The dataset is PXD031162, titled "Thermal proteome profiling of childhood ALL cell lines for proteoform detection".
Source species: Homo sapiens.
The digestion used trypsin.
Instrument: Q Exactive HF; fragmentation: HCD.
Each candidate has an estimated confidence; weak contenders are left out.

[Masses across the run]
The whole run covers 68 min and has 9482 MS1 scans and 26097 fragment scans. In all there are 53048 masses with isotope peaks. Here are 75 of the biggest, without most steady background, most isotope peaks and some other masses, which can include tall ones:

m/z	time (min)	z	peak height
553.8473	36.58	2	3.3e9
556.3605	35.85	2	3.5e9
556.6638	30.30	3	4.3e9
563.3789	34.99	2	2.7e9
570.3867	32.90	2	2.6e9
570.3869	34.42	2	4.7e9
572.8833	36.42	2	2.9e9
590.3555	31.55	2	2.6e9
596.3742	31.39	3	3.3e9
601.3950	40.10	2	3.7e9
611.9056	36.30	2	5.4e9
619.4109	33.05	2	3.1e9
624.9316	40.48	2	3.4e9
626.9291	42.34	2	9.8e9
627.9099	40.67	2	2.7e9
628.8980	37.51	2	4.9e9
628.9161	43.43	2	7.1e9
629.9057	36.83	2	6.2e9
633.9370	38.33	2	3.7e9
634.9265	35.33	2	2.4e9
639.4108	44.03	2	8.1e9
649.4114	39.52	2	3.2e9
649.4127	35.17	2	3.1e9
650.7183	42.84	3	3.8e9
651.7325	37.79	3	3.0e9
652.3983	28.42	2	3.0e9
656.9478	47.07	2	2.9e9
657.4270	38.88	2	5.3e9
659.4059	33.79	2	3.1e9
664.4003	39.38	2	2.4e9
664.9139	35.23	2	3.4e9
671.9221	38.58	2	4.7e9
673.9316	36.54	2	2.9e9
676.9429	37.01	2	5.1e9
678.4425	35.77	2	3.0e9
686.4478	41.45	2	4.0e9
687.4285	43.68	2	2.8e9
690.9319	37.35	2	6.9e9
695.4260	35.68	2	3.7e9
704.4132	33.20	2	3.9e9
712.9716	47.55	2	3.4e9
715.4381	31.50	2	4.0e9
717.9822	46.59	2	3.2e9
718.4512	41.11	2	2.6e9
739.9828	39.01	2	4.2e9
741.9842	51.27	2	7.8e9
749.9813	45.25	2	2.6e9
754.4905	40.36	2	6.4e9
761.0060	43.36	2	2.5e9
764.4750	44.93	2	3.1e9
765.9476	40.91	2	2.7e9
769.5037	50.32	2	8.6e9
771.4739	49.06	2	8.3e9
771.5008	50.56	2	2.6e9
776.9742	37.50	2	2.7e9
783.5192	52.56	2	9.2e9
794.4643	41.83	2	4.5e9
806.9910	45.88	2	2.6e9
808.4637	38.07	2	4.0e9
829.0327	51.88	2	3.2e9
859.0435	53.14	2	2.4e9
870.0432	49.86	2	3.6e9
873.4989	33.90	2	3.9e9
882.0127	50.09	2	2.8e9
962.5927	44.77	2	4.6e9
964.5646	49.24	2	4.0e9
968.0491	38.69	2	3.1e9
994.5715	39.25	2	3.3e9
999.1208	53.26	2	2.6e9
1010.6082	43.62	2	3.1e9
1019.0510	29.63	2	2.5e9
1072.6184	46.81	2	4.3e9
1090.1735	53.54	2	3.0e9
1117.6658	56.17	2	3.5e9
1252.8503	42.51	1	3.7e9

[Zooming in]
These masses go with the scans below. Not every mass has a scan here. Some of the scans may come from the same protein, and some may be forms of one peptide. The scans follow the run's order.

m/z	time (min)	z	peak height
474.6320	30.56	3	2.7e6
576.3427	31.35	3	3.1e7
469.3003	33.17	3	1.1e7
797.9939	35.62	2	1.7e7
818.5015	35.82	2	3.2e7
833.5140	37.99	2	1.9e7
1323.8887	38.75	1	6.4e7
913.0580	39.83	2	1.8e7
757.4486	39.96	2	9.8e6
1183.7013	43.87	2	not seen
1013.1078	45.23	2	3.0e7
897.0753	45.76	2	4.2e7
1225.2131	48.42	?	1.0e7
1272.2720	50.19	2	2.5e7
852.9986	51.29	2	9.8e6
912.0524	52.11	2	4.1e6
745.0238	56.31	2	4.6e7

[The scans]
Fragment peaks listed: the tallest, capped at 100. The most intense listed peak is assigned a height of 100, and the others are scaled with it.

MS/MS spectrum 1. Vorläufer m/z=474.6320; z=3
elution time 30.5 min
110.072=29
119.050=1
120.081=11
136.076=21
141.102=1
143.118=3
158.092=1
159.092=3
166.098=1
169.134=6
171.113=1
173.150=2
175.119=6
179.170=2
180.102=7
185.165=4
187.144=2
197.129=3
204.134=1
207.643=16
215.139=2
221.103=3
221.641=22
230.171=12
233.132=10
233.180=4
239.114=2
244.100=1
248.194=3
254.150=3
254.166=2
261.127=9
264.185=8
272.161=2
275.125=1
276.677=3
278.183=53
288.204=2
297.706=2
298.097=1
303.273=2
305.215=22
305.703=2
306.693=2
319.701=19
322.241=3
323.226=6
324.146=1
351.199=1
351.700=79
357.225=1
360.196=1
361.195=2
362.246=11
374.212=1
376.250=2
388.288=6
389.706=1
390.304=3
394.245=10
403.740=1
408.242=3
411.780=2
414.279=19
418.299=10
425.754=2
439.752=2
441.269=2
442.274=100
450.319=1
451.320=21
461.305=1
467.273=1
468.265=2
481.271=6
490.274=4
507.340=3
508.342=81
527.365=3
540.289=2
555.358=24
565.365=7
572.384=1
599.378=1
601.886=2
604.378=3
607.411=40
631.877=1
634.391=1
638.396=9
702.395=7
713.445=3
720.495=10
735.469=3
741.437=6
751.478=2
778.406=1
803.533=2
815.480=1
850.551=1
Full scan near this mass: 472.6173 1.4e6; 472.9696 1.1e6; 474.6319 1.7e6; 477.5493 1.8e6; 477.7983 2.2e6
Candidates, best first:
1) [TMTpro]-HLM[Oxidation]IVGK[TMTpro] (0.98)
Source protein: Adenosine 5'-monophosphoramidase HINT1 (HINT1, P49773)
Annotated peaks: 451.32 = y1 +K[TMTpro], 508.34 = y2 +G, 607.41 = y3 +V, 720.50 = y4 +I, 442.27 = b1 +[TMTpro]-H, 221.64 = b1^2, 555.36 = b2 +L, 278.18 = b2^2, 702.40 = b3 +M[Oxidation], 351.70 = b3^2, 815.48 = b4 +I, 408.24 = b4^2, 803.53 = y5-64, 425.75 = y5-17^2, 638.40 = b3-64, 751.48 = b4-64, 850.55 = b5-64, 414.28 = a1, 527.37 = a2, 233.13 = internal-LM[Oxidation]-28, 261.13 = internal-LM[Oxidation], 360.20 = internal-M[Oxidation]IV, 374.21 = internal-LM[Oxidation]I, 110.07 = Imm-H, 305.22 = intact tag

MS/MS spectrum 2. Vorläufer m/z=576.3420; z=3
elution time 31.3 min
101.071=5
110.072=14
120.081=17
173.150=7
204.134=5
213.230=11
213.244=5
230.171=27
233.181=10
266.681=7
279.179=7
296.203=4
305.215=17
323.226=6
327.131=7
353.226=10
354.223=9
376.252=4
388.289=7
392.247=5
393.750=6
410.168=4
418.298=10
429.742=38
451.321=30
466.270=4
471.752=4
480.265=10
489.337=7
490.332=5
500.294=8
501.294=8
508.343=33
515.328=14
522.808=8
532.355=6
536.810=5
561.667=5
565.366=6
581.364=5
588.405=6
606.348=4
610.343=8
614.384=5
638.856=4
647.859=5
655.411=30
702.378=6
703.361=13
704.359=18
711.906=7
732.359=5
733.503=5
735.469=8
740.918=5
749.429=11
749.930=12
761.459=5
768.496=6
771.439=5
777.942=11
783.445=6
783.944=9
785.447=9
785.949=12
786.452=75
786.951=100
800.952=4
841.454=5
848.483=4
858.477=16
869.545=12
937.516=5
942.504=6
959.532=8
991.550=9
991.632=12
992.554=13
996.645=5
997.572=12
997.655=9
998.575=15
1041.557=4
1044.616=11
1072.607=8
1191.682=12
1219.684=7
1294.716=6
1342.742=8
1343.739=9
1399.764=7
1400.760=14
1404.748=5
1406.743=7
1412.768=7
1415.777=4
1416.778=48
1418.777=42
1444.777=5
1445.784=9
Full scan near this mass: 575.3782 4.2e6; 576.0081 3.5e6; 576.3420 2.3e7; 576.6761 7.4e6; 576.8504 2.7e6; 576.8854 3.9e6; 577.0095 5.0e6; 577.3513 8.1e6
Candidates, best first:
1) [TMTpro]-ARPGGDTIFGK[TMTpro] (0.99)
Source protein: Adenosine 5'-monophosphoramidase HINT1 (HINT1, P49773)
Annotated peaks: 451.32 = y1 +K[TMTpro], 508.34 = y2 +G, 655.41 = y3 +F, 768.50 = y4 +I, 869.55 = y5 +T, 376.25 = b1 +[TMTpro]-A, 532.36 = b2 +R, 266.68 = b2^2, 858.48 = b6, 429.74 = b6^2, 959.53 = b7 +T, 480.27 = b7^2, 1072.61 = b8 +I, 536.81 = b8^2, 1219.68 = b9 +F, 610.34 = b9^2, 638.86 = b10^2 +G, 490.33 = y2-18, 515.33 = b2-17, 841.45 = b6-17, 942.50 = b7-17, 471.75 = b7-17^2, 1044.62 = a8, 1191.68 = a9, 327.13 = internal-PGGD, 120.08 = Imm-F, 305.22 = intact tag

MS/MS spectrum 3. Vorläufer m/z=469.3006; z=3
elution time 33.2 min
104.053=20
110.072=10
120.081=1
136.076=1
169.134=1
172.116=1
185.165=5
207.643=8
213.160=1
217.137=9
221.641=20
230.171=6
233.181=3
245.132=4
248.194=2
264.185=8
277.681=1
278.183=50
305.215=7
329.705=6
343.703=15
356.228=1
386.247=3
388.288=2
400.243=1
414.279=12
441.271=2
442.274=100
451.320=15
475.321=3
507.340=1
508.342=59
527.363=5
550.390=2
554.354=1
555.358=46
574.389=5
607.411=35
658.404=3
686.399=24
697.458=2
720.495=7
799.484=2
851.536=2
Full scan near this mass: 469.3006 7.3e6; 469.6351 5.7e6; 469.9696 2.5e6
Compared with scan 1, the neutral mass is about 15.99 Da lighter. The peaks in common include that scan's b1, b1^2, b2, b2^2, y1, y2, y3 and y4. Shifted by that mass, divided by the ion's charge: scan 1's b3 to 686.40, b3^2 to 343.70, b4 to 799.48, b4^2 to 400.24.
Candidates, best first:
1) [TMTpro]-HLMIVGK[TMTpro] (0.99)
Source protein: Adenosine 5'-monophosphoramidase HINT1 (HINT1, P49773)
Annotated peaks: 451.32 = y1 +K[TMTpro], 508.34 = y2 +G, 607.41 = y3 +V, 720.50 = y4 +I, 851.54 = y5 +M, 442.27 = b1 +[TMTpro]-H, 221.64 = b1^2, 555.36 = b2 +L, 278.18 = b2^2, 686.40 = b3 +M, 343.70 = b3^2, 799.48 = b4 +I, 400.24 = b4^2, 414.28 = a1, 527.36 = a2, 658.40 = a3, 185.17 = internal-IV-28, 213.16 = internal-IV, 217.14 = internal-LM-28, 245.13 = internal-LM, 104.05 = Imm-M, 110.07 = Imm-H, 305.22 = intact tag

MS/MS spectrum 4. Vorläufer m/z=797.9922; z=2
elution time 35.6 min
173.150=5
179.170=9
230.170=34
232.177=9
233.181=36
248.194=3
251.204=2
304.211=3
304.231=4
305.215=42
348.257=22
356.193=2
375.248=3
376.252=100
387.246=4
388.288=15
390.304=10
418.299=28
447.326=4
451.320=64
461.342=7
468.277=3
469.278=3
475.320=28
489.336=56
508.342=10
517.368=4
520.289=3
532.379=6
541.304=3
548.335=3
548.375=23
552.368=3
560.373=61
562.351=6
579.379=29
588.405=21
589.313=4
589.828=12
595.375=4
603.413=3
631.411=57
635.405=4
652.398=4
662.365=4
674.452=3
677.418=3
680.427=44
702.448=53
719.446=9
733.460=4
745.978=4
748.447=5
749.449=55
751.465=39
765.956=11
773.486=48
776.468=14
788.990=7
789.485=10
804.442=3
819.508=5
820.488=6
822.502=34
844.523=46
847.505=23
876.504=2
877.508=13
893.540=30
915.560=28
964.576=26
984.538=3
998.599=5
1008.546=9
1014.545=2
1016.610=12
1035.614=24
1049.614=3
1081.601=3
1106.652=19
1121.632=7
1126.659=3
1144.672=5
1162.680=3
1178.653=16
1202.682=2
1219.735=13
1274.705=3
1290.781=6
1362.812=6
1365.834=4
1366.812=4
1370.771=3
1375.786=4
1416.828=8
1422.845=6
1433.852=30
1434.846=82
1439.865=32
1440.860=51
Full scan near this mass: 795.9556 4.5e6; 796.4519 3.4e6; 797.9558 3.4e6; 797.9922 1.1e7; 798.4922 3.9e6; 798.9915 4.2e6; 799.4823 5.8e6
Candidates, best first:
1) [TMTpro]-ALAAAAAATQK[TMTpro] (0.99)
Source protein: Host cell factor 1 (HCFC1, P51610)
Annotated peaks: 451.32 = y1 +K[TMTpro], 579.38 = y2 +Q, 680.43 = y3 +T, 751.47 = y4 +A, 822.50 = y5 +A, 893.54 = y6 +A, 964.58 = y7 +A, 1035.61 = y8 +A, 1106.65 = y9 +A, 1219.74 = y10 +L, 376.25 = b1 +[TMTpro]-A, 489.34 = b2 +L, 560.37 = b3 +A, 631.41 = b4 +A, 702.45 = b5 +A, 773.49 = b6 +A, 844.52 = b7 +A, 915.56 = b8 +A, 1016.61 = b9 +T, 1144.67 = b10 +Q, 562.35 = y2-17, 733.46 = y4-18, 998.60 = b9-18, 1126.66 = b10-18, 348.26 = a1, 461.34 = a2, 532.38 = a3, 603.41 = a4, 674.45 = a5, 788.99 = p-18^2, 789.49 = p-17^2, 305.22 = intact tag

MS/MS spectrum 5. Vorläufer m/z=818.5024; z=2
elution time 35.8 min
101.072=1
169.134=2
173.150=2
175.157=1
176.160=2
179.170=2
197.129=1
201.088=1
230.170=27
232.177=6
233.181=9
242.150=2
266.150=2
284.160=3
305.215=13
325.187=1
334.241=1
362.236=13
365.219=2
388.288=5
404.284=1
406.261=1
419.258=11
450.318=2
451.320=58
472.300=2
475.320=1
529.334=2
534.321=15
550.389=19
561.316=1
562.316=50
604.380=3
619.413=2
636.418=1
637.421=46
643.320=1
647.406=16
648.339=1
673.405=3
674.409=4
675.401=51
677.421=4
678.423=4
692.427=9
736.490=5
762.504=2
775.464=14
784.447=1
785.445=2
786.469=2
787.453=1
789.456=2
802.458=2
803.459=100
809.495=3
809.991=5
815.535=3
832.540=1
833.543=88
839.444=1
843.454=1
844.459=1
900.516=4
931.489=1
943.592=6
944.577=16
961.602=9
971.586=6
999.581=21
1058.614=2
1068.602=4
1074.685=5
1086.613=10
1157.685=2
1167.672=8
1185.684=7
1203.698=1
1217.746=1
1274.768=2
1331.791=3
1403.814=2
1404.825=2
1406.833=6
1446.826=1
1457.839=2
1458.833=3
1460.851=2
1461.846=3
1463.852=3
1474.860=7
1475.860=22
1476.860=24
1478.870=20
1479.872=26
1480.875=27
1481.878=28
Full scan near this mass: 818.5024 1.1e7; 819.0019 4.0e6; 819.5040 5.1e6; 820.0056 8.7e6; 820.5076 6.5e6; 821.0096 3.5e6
Candidates, best first:
1) [TMTpro]-GGE[Methyl]IQPVSVK[TMTpro] (0.90)
Source protein: 10 kDa heat shock protein, mitochondrial (HSPE1, P61604)
Annotated peaks: 451.32 = y1 +K[TMTpro], 550.39 = y2 +V, 637.42 = y3 +S, 736.49 = y4 +V, 833.54 = y5 +P, 961.60 = y6 +Q, 1074.69 = y7 +I, 1217.75 = y8 +E[Methyl], 1274.77 = y9 +G, 362.24 = b1 +[TMTpro]-G, 419.26 = b2 +G, 562.32 = b3 +E[Methyl], 675.40 = b4 +I, 803.46 = b5 +Q, 900.52 = b6 +P, 999.58 = b7 +V, 1086.61 = b8 +S, 1185.68 = b9 +V, 619.41 = y3-18, 815.54 = y5-18, 943.59 = y6-18, 944.58 = y6-17, 472.30 = y6-18^2, 529.33 = y7-17^2, 785.45 = b5-18, 1068.60 = b8-18, 1167.67 = b9-18, 334.24 = a1, 534.32 = a3, 647.41 = a4, 775.46 = a5, 971.59 = a7, 1058.61 = a8, 1157.69 = a9, 809.50 = p-18^2, 809.99 = p-17^2, 169.13 = internal-PV-28, 197.13 = internal-PV, 201.09 = internal-GE[Methyl], 242.15 = internal-IQ, 266.15 = internal-PVS-18, 284.16 = internal-PVS, 325.19 = internal-QPV, 101.07 = Imm-Q, 305.22 = intact tag

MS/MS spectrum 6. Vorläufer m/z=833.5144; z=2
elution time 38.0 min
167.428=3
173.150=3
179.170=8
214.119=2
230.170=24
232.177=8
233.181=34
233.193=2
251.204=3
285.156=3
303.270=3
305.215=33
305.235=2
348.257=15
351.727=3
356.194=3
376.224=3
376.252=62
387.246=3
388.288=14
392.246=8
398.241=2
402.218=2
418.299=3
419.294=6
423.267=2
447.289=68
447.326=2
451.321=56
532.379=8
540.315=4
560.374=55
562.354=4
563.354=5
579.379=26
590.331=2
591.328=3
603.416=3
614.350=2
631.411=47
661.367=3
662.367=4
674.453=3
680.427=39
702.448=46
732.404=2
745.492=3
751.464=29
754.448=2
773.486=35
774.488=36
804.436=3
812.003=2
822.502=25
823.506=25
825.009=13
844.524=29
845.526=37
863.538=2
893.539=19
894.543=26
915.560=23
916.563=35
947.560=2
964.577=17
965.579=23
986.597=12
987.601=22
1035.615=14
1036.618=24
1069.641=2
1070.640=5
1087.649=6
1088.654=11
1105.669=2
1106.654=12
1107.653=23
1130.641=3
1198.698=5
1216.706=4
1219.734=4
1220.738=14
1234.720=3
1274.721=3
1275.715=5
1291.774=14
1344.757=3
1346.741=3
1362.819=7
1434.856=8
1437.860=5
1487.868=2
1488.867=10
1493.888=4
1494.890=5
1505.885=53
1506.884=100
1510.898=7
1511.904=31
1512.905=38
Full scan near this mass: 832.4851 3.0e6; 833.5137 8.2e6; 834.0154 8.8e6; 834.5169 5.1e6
Against scan 4, the neutral mass is about 71.04 Da heavier. The peaks in common include scan 4's y3, y4, y5, y6, y7, y8, y9 and y10. Moved by the same mass: scan 4's b2 to 560.37 (b3 here), b3 to 631.41 (b4 here), b4 to 702.45 (b5 here), b5 to 773.49 (b6 here), b6 to 844.52 (b7 here).
Candidates, best first:
1) [TMTpro]-AALAAAAAATQK[TMTpro] (0.99)
Source protein: Host cell factor 1 (HCFC1, P51610)
Annotated peaks: 451.32 = y1 +K[TMTpro], 579.38 = y2 +Q, 680.43 = y3 +T, 751.46 = y4 +A, 822.50 = y5 +A, 893.54 = y6 +A, 964.58 = y7 +A, 1035.62 = y8 +A, 1106.65 = y9 +A, 1219.73 = y10 +L, 376.25 = b1 +[TMTpro]-A, 447.29 = b2 +A, 560.37 = b3 +L, 631.41 = b4 +A, 702.45 = b5 +A, 773.49 = b6 +A, 844.52 = b7 +A, 915.56 = b8 +A, 986.60 = b9 +A, 1087.65 = b10 +T, 562.35 = y2-17, 1069.64 = b10-18, 348.26 = a1, 419.29 = a2, 532.38 = a3, 603.42 = a4, 674.45 = a5, 745.49 = a6, 214.12 = internal-AAA, 285.16 = internal-AAAA, 305.22 = intact tag, 774.49 = b6+i, 823.51 = y5+i

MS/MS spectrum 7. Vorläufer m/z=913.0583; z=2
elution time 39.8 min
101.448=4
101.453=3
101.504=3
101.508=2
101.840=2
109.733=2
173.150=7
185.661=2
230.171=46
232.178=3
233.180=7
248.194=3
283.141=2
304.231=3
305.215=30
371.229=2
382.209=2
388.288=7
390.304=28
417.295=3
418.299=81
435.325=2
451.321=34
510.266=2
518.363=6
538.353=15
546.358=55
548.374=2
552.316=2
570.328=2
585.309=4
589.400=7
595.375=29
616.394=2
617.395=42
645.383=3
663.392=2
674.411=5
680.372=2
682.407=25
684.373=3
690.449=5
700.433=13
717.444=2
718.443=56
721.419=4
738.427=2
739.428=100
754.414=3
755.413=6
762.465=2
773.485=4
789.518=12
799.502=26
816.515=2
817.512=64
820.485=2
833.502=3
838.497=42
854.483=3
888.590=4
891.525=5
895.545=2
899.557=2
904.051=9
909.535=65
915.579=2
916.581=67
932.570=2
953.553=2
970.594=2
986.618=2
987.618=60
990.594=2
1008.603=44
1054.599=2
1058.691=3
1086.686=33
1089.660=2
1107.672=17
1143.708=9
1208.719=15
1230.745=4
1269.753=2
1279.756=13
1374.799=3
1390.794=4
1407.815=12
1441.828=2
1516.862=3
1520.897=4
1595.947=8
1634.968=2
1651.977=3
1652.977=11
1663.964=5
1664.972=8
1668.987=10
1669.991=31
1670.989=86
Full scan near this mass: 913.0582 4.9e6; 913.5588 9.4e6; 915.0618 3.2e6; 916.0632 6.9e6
Candidates, best first:
1) [TMTpro]-LQATVVAVGSGSK[TMTpro] (0.99)
Source protein: 10 kDa heat shock protein, mitochondrial (HSPE1, P61604)
Annotated peaks: 451.32 = y1 +K[TMTpro], 538.35 = y2 +S, 595.38 = y3 +G, 682.41 = y4 +S, 739.43 = y5 +G, 838.50 = y6 +V, 909.54 = y7 +A, 1008.60 = y8 +V, 1107.67 = y9 +V, 1208.72 = y10 +T, 1279.76 = y11 +A, 1407.82 = y12 +Q, 418.30 = b1 +[TMTpro]-L, 546.36 = b2 +Q, 617.40 = b3 +A, 718.44 = b4 +T, 817.51 = b5 +V, 916.58 = b6 +V, 987.62 = b7 +A, 1086.69 = b8 +V, 1143.71 = b9 +G, 1230.75 = b10 +S, 1374.80 = b12 +GS, 721.42 = y5-18, 820.49 = y6-18, 891.53 = y7-18, 990.59 = y8-18, 1089.66 = y9-18, 1390.79 = y12-17, 700.43 = b4-18, 799.50 = b5-18, 899.56 = b6-17, 970.59 = b7-17, 1269.75 = b11-18, 390.30 = a1, 518.36 = a2, 589.40 = a3, 690.45 = a4, 789.52 = a5, 888.59 = a6, 1058.69 = a8, 904.05 = p-18^2, 371.23 = internal-ATVV, 305.22 = intact tag

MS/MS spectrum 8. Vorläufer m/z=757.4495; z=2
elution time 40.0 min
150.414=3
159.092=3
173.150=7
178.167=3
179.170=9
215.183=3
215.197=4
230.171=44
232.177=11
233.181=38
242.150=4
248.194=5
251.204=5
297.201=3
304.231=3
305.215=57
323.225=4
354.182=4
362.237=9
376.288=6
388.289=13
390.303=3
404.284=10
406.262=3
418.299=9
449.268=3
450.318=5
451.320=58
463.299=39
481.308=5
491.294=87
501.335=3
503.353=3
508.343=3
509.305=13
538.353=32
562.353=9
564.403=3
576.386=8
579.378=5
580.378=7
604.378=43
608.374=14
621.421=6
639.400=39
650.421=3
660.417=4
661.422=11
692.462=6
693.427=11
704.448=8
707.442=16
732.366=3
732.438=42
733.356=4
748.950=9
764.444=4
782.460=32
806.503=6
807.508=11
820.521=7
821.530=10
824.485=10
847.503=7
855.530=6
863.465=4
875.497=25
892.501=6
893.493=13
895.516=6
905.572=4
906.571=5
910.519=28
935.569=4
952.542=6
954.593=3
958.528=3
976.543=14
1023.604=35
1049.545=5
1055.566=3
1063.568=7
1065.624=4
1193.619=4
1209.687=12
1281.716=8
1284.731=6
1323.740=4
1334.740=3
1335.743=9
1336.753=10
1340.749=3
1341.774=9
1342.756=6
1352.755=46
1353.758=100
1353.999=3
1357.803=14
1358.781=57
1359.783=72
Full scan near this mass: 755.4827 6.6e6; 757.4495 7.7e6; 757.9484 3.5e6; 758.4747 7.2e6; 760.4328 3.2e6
Candidates, best first:
1) [TMTpro]-WLQE[Methyl]TSK[TMTpro] (0.90)
Source protein: Host cell factor 1 (HCFC1, P51610)
Annotated peaks: 451.32 = y1 +K[TMTpro], 538.35 = y2 +S, 639.40 = y3 +T, 782.46 = y4 +E[Methyl], 910.52 = y5 +Q, 1023.60 = y6 +L, 491.29 = b1 +[TMTpro]-W, 604.38 = b2 +L, 732.44 = b3 +Q, 875.50 = b4 +E[Methyl], 976.54 = b5 +T, 1063.57 = b6 +S, 764.44 = y4-18, 892.50 = y5-18, 893.49 = y5-17, 958.53 = b5-18, 463.30 = a1, 576.39 = a2, 704.45 = a3, 847.50 = a4, 159.09 = Imm-W, 305.22 = intact tag

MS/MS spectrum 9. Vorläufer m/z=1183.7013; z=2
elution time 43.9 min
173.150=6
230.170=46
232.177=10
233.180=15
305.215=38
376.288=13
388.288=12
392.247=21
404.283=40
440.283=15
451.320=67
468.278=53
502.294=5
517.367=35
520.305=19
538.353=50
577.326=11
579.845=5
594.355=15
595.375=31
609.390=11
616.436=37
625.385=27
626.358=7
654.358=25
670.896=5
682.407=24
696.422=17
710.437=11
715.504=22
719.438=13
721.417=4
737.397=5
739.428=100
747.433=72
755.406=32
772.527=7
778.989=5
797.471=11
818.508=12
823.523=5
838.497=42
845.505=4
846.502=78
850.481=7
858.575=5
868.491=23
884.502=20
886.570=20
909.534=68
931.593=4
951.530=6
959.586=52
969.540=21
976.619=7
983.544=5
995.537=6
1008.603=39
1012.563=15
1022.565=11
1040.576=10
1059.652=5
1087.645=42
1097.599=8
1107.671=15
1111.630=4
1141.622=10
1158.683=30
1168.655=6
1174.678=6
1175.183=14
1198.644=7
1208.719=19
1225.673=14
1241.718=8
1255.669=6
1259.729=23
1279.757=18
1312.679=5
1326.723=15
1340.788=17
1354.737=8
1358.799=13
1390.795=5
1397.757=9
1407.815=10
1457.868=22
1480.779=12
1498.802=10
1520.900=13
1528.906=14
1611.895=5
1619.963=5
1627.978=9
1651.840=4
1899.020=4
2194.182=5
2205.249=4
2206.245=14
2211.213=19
Relative to scan 7, the neutral mass is about 541.29 Da heavier. Recurring here: that scan's y5, y6, y7, y8, y9, y10, y11 and y12. Shifted by that mass: scan 7's b1 to 959.59 (b6 here), b2 to 1087.65 (b7 here), b3 to 1158.68 (b8 here), b4 to 1259.73 (b9 here), b5 to 1358.80 (b10 here).
Candidates, best first:
1) [TMTpro]-SQGK[Acetyl]VLQATVVAVGSGSK[TMTpro] (0.90)
Source protein: 10 kDa heat shock protein, mitochondrial (HSPE1, P61604)
Annotated peaks: 451.32 = y1 +K[TMTpro], 538.35 = y2 +S, 595.38 = y3 +G, 682.41 = y4 +S, 739.43 = y5 +G, 838.50 = y6 +V, 909.53 = y7 +A, 1008.60 = y8 +V, 1107.67 = y9 +V, 1208.72 = y10 +T, 1279.76 = y11 +A, 1407.82 = y12 +Q, 1520.90 = y13 +L, 1619.96 = y14 +V, 392.25 = b1 +[TMTpro]-S, 520.31 = b2 +Q, 577.33 = b3 +G, 747.43 = b4 +K[Acetyl], 846.50 = b5 +V, 959.59 = b6 +L, 1087.65 = b7 +Q, 1158.68 = b8 +A, 1259.73 = b9 +T, 1358.80 = b10 +V, 1457.87 = b11 +V, 1528.91 = b12 +A, 1627.98 = b13 +V, 721.42 = y5-18, 1390.80 = y12-17, 502.29 = b2-18, 1241.72 = b9-18, 1340.79 = b10-18, 670.90 = b10-18^2, 719.44 = a4, 818.51 = a5, 931.59 = a6, 1059.65 = a7, 1175.18 = p-17^2, 305.22 = intact tag

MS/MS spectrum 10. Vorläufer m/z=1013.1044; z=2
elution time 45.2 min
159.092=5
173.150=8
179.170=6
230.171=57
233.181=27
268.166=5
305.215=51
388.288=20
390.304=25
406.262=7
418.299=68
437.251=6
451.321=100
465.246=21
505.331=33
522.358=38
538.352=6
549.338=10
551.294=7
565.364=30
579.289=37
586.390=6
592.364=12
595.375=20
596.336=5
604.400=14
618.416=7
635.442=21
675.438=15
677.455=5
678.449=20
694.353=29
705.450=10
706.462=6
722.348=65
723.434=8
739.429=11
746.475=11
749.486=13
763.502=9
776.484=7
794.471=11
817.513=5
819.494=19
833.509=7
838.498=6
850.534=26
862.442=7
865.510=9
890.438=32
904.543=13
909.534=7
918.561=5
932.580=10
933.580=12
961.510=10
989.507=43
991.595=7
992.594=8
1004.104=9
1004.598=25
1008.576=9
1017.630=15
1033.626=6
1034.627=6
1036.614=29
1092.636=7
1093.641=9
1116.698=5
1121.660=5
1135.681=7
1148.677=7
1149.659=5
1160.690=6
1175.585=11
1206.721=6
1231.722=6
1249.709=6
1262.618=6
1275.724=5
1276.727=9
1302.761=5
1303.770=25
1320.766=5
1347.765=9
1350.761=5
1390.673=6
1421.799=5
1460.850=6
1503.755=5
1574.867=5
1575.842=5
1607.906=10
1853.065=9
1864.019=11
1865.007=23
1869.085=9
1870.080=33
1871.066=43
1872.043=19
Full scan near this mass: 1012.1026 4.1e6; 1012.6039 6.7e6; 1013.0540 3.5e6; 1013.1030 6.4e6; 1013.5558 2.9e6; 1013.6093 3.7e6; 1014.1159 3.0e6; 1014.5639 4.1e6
Candidates, best first:
1) [TMTpro]-ISVATGALE[Methyl]AAQGSK[TMTpro] (0.90)
Source protein: Host cell factor 1 (HCFC1, P51610)
Annotated peaks: 451.32 = y1 +K[TMTpro], 538.35 = y2 +S, 595.38 = y3 +G, 723.43 = y4 +Q, 794.47 = y5 +A, 865.51 = y6 +A, 1008.58 = y7 +E[Methyl], 1121.66 = y8 +L, 1249.71 = y10 +GA, 1350.76 = y11 +T, 1421.80 = y12 +A, 1607.91 = y14 +SV, 418.30 = b1 +[TMTpro]-I, 505.33 = b2 +S, 604.40 = b3 +V, 675.44 = b4 +A, 776.48 = b5 +T, 833.51 = b6 +G, 904.54 = b7 +A, 1017.63 = b8 +L, 1160.69 = b9 +E[Methyl], 1231.72 = b10 +A, 1302.76 = b11 +A, 1574.87 = b14 +QGS, 586.39 = b3-18, 390.30 = a1, 305.22 = intact tag

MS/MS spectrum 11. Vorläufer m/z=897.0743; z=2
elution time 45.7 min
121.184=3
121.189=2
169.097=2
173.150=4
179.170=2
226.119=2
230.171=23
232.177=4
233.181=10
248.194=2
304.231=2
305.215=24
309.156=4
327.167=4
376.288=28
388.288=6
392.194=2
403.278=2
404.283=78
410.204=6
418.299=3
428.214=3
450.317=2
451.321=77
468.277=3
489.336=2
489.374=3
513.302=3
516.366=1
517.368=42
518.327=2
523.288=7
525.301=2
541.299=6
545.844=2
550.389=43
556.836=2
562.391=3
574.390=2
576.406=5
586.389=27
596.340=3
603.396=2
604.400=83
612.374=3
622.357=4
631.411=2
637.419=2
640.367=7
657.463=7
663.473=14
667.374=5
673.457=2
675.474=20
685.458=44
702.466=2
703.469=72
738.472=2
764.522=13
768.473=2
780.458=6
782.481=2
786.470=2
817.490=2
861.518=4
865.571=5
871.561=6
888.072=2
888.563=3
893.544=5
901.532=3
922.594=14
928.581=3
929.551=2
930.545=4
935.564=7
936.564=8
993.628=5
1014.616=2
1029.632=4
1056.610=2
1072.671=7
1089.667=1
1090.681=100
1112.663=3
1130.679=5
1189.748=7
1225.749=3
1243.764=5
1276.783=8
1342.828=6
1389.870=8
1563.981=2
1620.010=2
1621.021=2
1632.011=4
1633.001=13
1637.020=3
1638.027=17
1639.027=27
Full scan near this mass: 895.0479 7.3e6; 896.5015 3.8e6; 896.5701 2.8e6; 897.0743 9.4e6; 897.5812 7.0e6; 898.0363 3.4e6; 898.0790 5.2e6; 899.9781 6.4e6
Candidates, best first:
1) [TMTpro]-VLSVPAGTTIVK[TMTpro] (0.99)
Source protein: Host cell factor 1 (HCFC1, P51610)
Annotated peaks: 451.32 = y1 +K[TMTpro], 550.39 = y2 +V, 663.47 = y3 +I, 764.52 = y4 +T, 865.57 = y5 +T, 922.59 = y6 +G, 993.63 = y7 +A, 1090.68 = y8 +P, 545.84 = y8^2, 1189.75 = y9 +V, 1276.78 = y10 +S, 1389.87 = y11 +L, 404.28 = b1 +[TMTpro]-V, 517.37 = b2 +L, 604.40 = b3 +S, 703.47 = b4 +V, 871.56 = b6 +PA, 928.58 = b7 +G, 1029.63 = b8 +T, 1130.68 = b9 +T, 1243.76 = b10 +I, 1342.83 = b11 +V, 1072.67 = y8-18, 586.39 = b3-18, 685.46 = b4-18, 1112.66 = b9-18, 1225.75 = b10-18, 376.29 = a1, 489.37 = a2, 576.41 = a3, 675.47 = a4, 888.07 = p-18^2, 888.56 = p-17^2, 169.10 = internal-PA, 226.12 = internal-PAG, 327.17 = internal-PAGT, 428.21 = internal-PAGTT, 541.30 = internal-PAGTTI, 305.22 = intact tag

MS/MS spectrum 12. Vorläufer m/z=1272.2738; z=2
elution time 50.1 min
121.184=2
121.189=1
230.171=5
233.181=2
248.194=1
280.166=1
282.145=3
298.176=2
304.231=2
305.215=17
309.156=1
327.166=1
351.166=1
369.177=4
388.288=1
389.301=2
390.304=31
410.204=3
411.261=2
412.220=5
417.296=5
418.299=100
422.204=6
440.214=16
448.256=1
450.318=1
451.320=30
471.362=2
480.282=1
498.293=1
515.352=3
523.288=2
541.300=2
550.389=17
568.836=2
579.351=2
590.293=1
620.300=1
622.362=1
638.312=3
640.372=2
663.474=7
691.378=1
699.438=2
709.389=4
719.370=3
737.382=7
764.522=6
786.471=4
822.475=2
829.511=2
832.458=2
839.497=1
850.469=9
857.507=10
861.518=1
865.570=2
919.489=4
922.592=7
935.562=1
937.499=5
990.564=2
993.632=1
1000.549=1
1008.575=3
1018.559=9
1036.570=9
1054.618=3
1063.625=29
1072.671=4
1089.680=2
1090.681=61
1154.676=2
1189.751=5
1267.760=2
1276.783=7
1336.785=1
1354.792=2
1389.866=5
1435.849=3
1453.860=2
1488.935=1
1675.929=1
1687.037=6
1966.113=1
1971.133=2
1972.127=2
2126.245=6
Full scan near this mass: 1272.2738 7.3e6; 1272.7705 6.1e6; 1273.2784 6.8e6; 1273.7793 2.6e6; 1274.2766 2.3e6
Compared with scan 11, this peptide measures about 750.40 Da heavier. Recurring here: scan 11's y4, y5, y6, y7, y8, y9, y10 and y11. Shifted by that mass: that scan's b1 to 1154.68 (b9 here), b2 to 1267.76 (b10 here), b3 to 1354.79 (b11 here), b4 to 1453.86 (b12 here).
Candidates, best first:
1) [TMTpro]-IPPSSAPTVLSVPAGTTIVK[TMTpro] (0.99)
Source protein: Host cell factor 1 (HCFC1, P51610)
Annotated peaks: 451.32 = y1 +K[TMTpro], 550.39 = y2 +V, 663.47 = y3 +I, 764.52 = y4 +T, 865.57 = y5 +T, 922.59 = y6 +G, 993.63 = y7 +A, 1090.68 = y8 +P, 1189.75 = y9 +V, 1276.78 = y10 +S, 1389.87 = y11 +L, 1488.94 = y12 +V, 1687.04 = y14 +PT, 2126.25 = y19, 1063.63 = y19^2, 418.30 = b1 +[TMTpro]-I, 515.35 = b2 +P, 699.44 = b4 +PS, 786.47 = b5 +S, 857.51 = b6 +A, 1154.68 = b9 +PTV, 1267.76 = b10 +L, 1354.79 = b11 +S, 1453.86 = b12 +V, 1072.67 = y8-18, 1054.62 = y19-18^2, 839.50 = b6-18, 1336.79 = b11-18, 1435.85 = b12-18, 390.30 = a1, 829.51 = a6, 280.17 = internal-PTV-18, 282.15 = internal-PPS, 298.18 = internal-PTV, 327.17 = internal-PAGT, 369.18 = internal-PPSS, 411.26 = internal-PTVL, 440.21 = internal-PPSSA, 498.29 = internal-PTVLS, 541.30 = internal-PAGTTI, 305.22 = intact tag

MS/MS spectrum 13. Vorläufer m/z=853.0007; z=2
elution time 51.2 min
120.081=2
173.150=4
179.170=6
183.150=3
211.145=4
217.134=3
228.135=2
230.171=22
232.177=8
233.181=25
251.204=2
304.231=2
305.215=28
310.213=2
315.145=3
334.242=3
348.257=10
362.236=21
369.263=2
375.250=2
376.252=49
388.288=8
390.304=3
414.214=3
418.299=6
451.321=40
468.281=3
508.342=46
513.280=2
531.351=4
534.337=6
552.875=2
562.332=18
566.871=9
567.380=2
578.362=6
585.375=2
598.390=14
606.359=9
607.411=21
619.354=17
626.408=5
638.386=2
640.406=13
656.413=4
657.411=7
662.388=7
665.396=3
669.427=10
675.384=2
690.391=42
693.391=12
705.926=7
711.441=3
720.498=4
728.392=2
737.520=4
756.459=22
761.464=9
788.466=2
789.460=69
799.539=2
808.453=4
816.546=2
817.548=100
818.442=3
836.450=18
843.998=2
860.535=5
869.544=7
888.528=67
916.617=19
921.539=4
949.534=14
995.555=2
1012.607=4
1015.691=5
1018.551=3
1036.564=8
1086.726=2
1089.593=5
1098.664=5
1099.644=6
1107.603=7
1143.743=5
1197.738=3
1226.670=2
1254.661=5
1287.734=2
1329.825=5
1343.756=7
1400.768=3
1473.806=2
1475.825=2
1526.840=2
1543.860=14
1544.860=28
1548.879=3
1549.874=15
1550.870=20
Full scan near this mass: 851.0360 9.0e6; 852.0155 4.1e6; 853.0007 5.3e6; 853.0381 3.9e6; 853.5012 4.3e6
Candidates, best first:
1) [TMTpro]-GPFSE[Methyl]ISAFK[TMTpro] (0.90)
Source protein: Host cell factor 1 (HCFC1, P51610)
Annotated peaks: 451.32 = y1 +K[TMTpro], 598.39 = y2 +F, 669.43 = y3 +A, 756.46 = y4 +S, 869.54 = y5 +I, 1012.61 = y6 +E[Methyl], 1099.64 = y7 +S, 1343.76 = y9 +PF, 362.24 = b1 +[TMTpro]-G, 606.36 = b3 +PF, 693.39 = b4 +S, 836.45 = b5 +E[Methyl], 949.53 = b6 +I, 1036.56 = b7 +S, 1107.60 = b8 +A, 1254.66 = b9 +F, 675.38 = b4-18, 818.44 = b5-18, 1018.55 = b7-18, 1089.59 = b8-18, 334.24 = a1, 578.36 = a3, 665.40 = a4, 808.45 = a5, 921.54 = a6, 1226.67 = a9, 844.00 = p-18^2, 120.08 = Imm-F, 305.22 = intact tag

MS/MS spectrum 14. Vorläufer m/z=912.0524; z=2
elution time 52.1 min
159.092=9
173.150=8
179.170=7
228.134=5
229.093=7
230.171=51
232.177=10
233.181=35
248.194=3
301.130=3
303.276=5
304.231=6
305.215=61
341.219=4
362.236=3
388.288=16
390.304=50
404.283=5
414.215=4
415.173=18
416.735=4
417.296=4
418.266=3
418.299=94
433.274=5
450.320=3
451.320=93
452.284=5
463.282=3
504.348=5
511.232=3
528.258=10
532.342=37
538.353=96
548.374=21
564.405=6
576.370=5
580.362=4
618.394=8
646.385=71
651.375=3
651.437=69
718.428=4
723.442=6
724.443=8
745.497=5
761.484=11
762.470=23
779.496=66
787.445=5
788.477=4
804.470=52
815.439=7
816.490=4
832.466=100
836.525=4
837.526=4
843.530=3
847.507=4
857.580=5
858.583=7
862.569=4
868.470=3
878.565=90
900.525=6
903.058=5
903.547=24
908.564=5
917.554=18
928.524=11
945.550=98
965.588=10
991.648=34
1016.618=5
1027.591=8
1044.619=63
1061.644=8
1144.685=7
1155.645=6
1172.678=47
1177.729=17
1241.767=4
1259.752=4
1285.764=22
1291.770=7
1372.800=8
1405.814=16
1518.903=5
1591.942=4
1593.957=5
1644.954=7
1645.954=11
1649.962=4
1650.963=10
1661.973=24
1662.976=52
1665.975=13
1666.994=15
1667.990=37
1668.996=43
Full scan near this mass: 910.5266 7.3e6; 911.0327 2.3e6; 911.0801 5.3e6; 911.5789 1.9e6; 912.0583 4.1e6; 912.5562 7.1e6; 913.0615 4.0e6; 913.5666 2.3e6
Candidates, best first:
1) [TMTpro]-INNWIVQLSK[TMTpro] (0.90)
Source protein: Upstream stimulatory factor 1 (USF1, P22415) (or a close relative)
Annotated peaks: 451.32 = y1 +K[TMTpro], 538.35 = y2 +S, 651.44 = y3 +L, 779.50 = y4 +Q, 878.57 = y5 +V, 991.65 = y6 +I, 1177.73 = y7 +W, 1291.77 = y8 +N, 1405.81 = y9 +N, 418.30 = b1 +[TMTpro]-I, 532.34 = b2 +N, 646.39 = b3 +N, 832.47 = b4 +W, 945.55 = b5 +I, 1044.62 = b6 +V, 1172.68 = b7 +Q, 1285.76 = b8 +L, 1372.80 = b9 +S, 761.48 = y4-18, 762.47 = y4-17, 580.36 = y7-18^2, 815.44 = b4-17, 928.52 = b5-17, 1027.59 = b6-17, 1155.65 = b7-17, 390.30 = a1, 504.35 = a2, 618.39 = a3, 804.47 = a4, 917.55 = a5, 1016.62 = a6, 1144.69 = a7, 903.06 = p-18^2, 903.55 = p-17^2, 228.13 = internal-VQ, 229.09 = internal-NN, 301.13 = internal-NW, 341.22 = internal-IVQ, 414.22 = internal-NWI, 415.17 = internal-NNW, 528.26 = internal-NNWI, 159.09 = Imm-W, 305.22 = intact tag

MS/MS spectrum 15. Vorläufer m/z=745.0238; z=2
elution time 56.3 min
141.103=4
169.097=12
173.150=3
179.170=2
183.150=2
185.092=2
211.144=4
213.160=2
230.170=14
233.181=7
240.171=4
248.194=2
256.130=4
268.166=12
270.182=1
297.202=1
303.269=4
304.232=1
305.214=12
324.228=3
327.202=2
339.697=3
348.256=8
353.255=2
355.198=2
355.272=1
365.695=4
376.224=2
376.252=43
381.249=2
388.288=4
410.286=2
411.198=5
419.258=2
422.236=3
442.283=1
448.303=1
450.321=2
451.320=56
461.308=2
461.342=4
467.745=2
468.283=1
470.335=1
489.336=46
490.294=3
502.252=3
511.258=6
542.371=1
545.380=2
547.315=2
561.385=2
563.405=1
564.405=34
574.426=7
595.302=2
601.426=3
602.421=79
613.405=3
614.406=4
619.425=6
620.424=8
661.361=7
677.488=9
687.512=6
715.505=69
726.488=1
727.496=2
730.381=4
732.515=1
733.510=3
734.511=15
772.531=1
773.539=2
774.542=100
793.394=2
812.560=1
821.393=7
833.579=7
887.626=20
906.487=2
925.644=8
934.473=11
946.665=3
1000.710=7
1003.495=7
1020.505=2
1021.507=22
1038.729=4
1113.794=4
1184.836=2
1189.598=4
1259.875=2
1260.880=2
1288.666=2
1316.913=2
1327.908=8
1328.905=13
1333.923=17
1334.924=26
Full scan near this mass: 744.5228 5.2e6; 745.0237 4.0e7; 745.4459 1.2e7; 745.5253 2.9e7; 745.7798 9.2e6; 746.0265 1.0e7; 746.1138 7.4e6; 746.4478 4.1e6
Candidates, best first:
1) [TMTpro]-ALLLPLLK[TMTpro] (0.99)
Source protein: Translation initiation factor eIF2B subunit epsilon (EIF2B5, Q13144)
Annotated peaks: 451.32 = y1 +K[TMTpro], 564.41 = y2 +L, 677.49 = y3 +L, 774.54 = y4 +P, 887.63 = y5 +L, 1000.71 = y6 +L, 1113.79 = y7 +L, 376.25 = b1 +[TMTpro]-A, 489.34 = b2 +L, 602.42 = b3 +L, 715.51 = b4 +L, 812.56 = b5 +P, 925.64 = b6 +L, 1038.73 = b7 +L, 348.26 = a1, 461.34 = a2, 574.43 = a3, 687.51 = a4, 183.15 = internal-LP-28, 211.14 = internal-LP, 324.23 = internal-LLP, 305.21 = intact tag

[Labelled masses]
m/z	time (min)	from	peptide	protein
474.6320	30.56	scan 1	[TMTpro]-HLM[Oxidation]IVGK[TMTpro]	HINT1
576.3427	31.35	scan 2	[TMTpro]-ARPGGDTIFGK[TMTpro]	HINT1
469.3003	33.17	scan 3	[TMTpro]-HLMIVGK[TMTpro]	HINT1
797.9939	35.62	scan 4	[TMTpro]-ALAAAAAATQK[TMTpro]	HCFC1
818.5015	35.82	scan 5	[TMTpro]-GGE[Methyl]IQPVSVK[TMTpro]	HSPE1
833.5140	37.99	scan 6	[TMTpro]-AALAAAAAATQK[TMTpro]	HCFC1
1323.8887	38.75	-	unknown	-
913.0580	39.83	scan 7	[TMTpro]-LQATVVAVGSGSK[TMTpro]	HSPE1
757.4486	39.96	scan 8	[TMTpro]-WLQE[Methyl]TSK[TMTpro]	HCFC1
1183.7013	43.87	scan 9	[TMTpro]-SQGK[Acetyl]VLQATVVAVGSGSK[TMTpro]	HSPE1
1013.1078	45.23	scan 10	[TMTpro]-ISVATGALE[Methyl]AAQGSK[TMTpro]	HCFC1
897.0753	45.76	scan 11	[TMTpro]-VLSVPAGTTIVK[TMTpro]	HCFC1
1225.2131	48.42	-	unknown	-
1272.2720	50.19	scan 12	[TMTpro]-IPPSSAPTVLSVPAGTTIVK[TMTpro]	HCFC1
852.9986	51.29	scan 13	[TMTpro]-GPFSE[Methyl]ISAFK[TMTpro]	HCFC1
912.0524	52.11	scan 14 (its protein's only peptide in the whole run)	[TMTpro]-INNWIVQLSK[TMTpro]	USF1 (or a close relative) (rests on one peptide)
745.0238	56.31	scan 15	[TMTpro]-ALLLPLLK[TMTpro]	EIF2B5

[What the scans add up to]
- Scans 1, 2 and 3: 2 peptides of Adenosine 5'-monophosphoramidase HINT1 (HINT1, P49773). These scans cover residues 11-21 and 76-82 of its 126 residues.
- Scans 4, 6, 8, 10, 11, 12 and 13: 7 peptides of Host cell factor 1 (HCFC1, P51610). These scans cover residues 547-578, 1149-1163, 1875-1884 and 1999-2005 of its 2035 residues.
- Scans 5, 7 and 9: 3 peptides of 10 kDa heat shock protein, mitochondrial (HSPE1, P61604). These scans cover residues 37-54 and 57-66 of its 102 residues.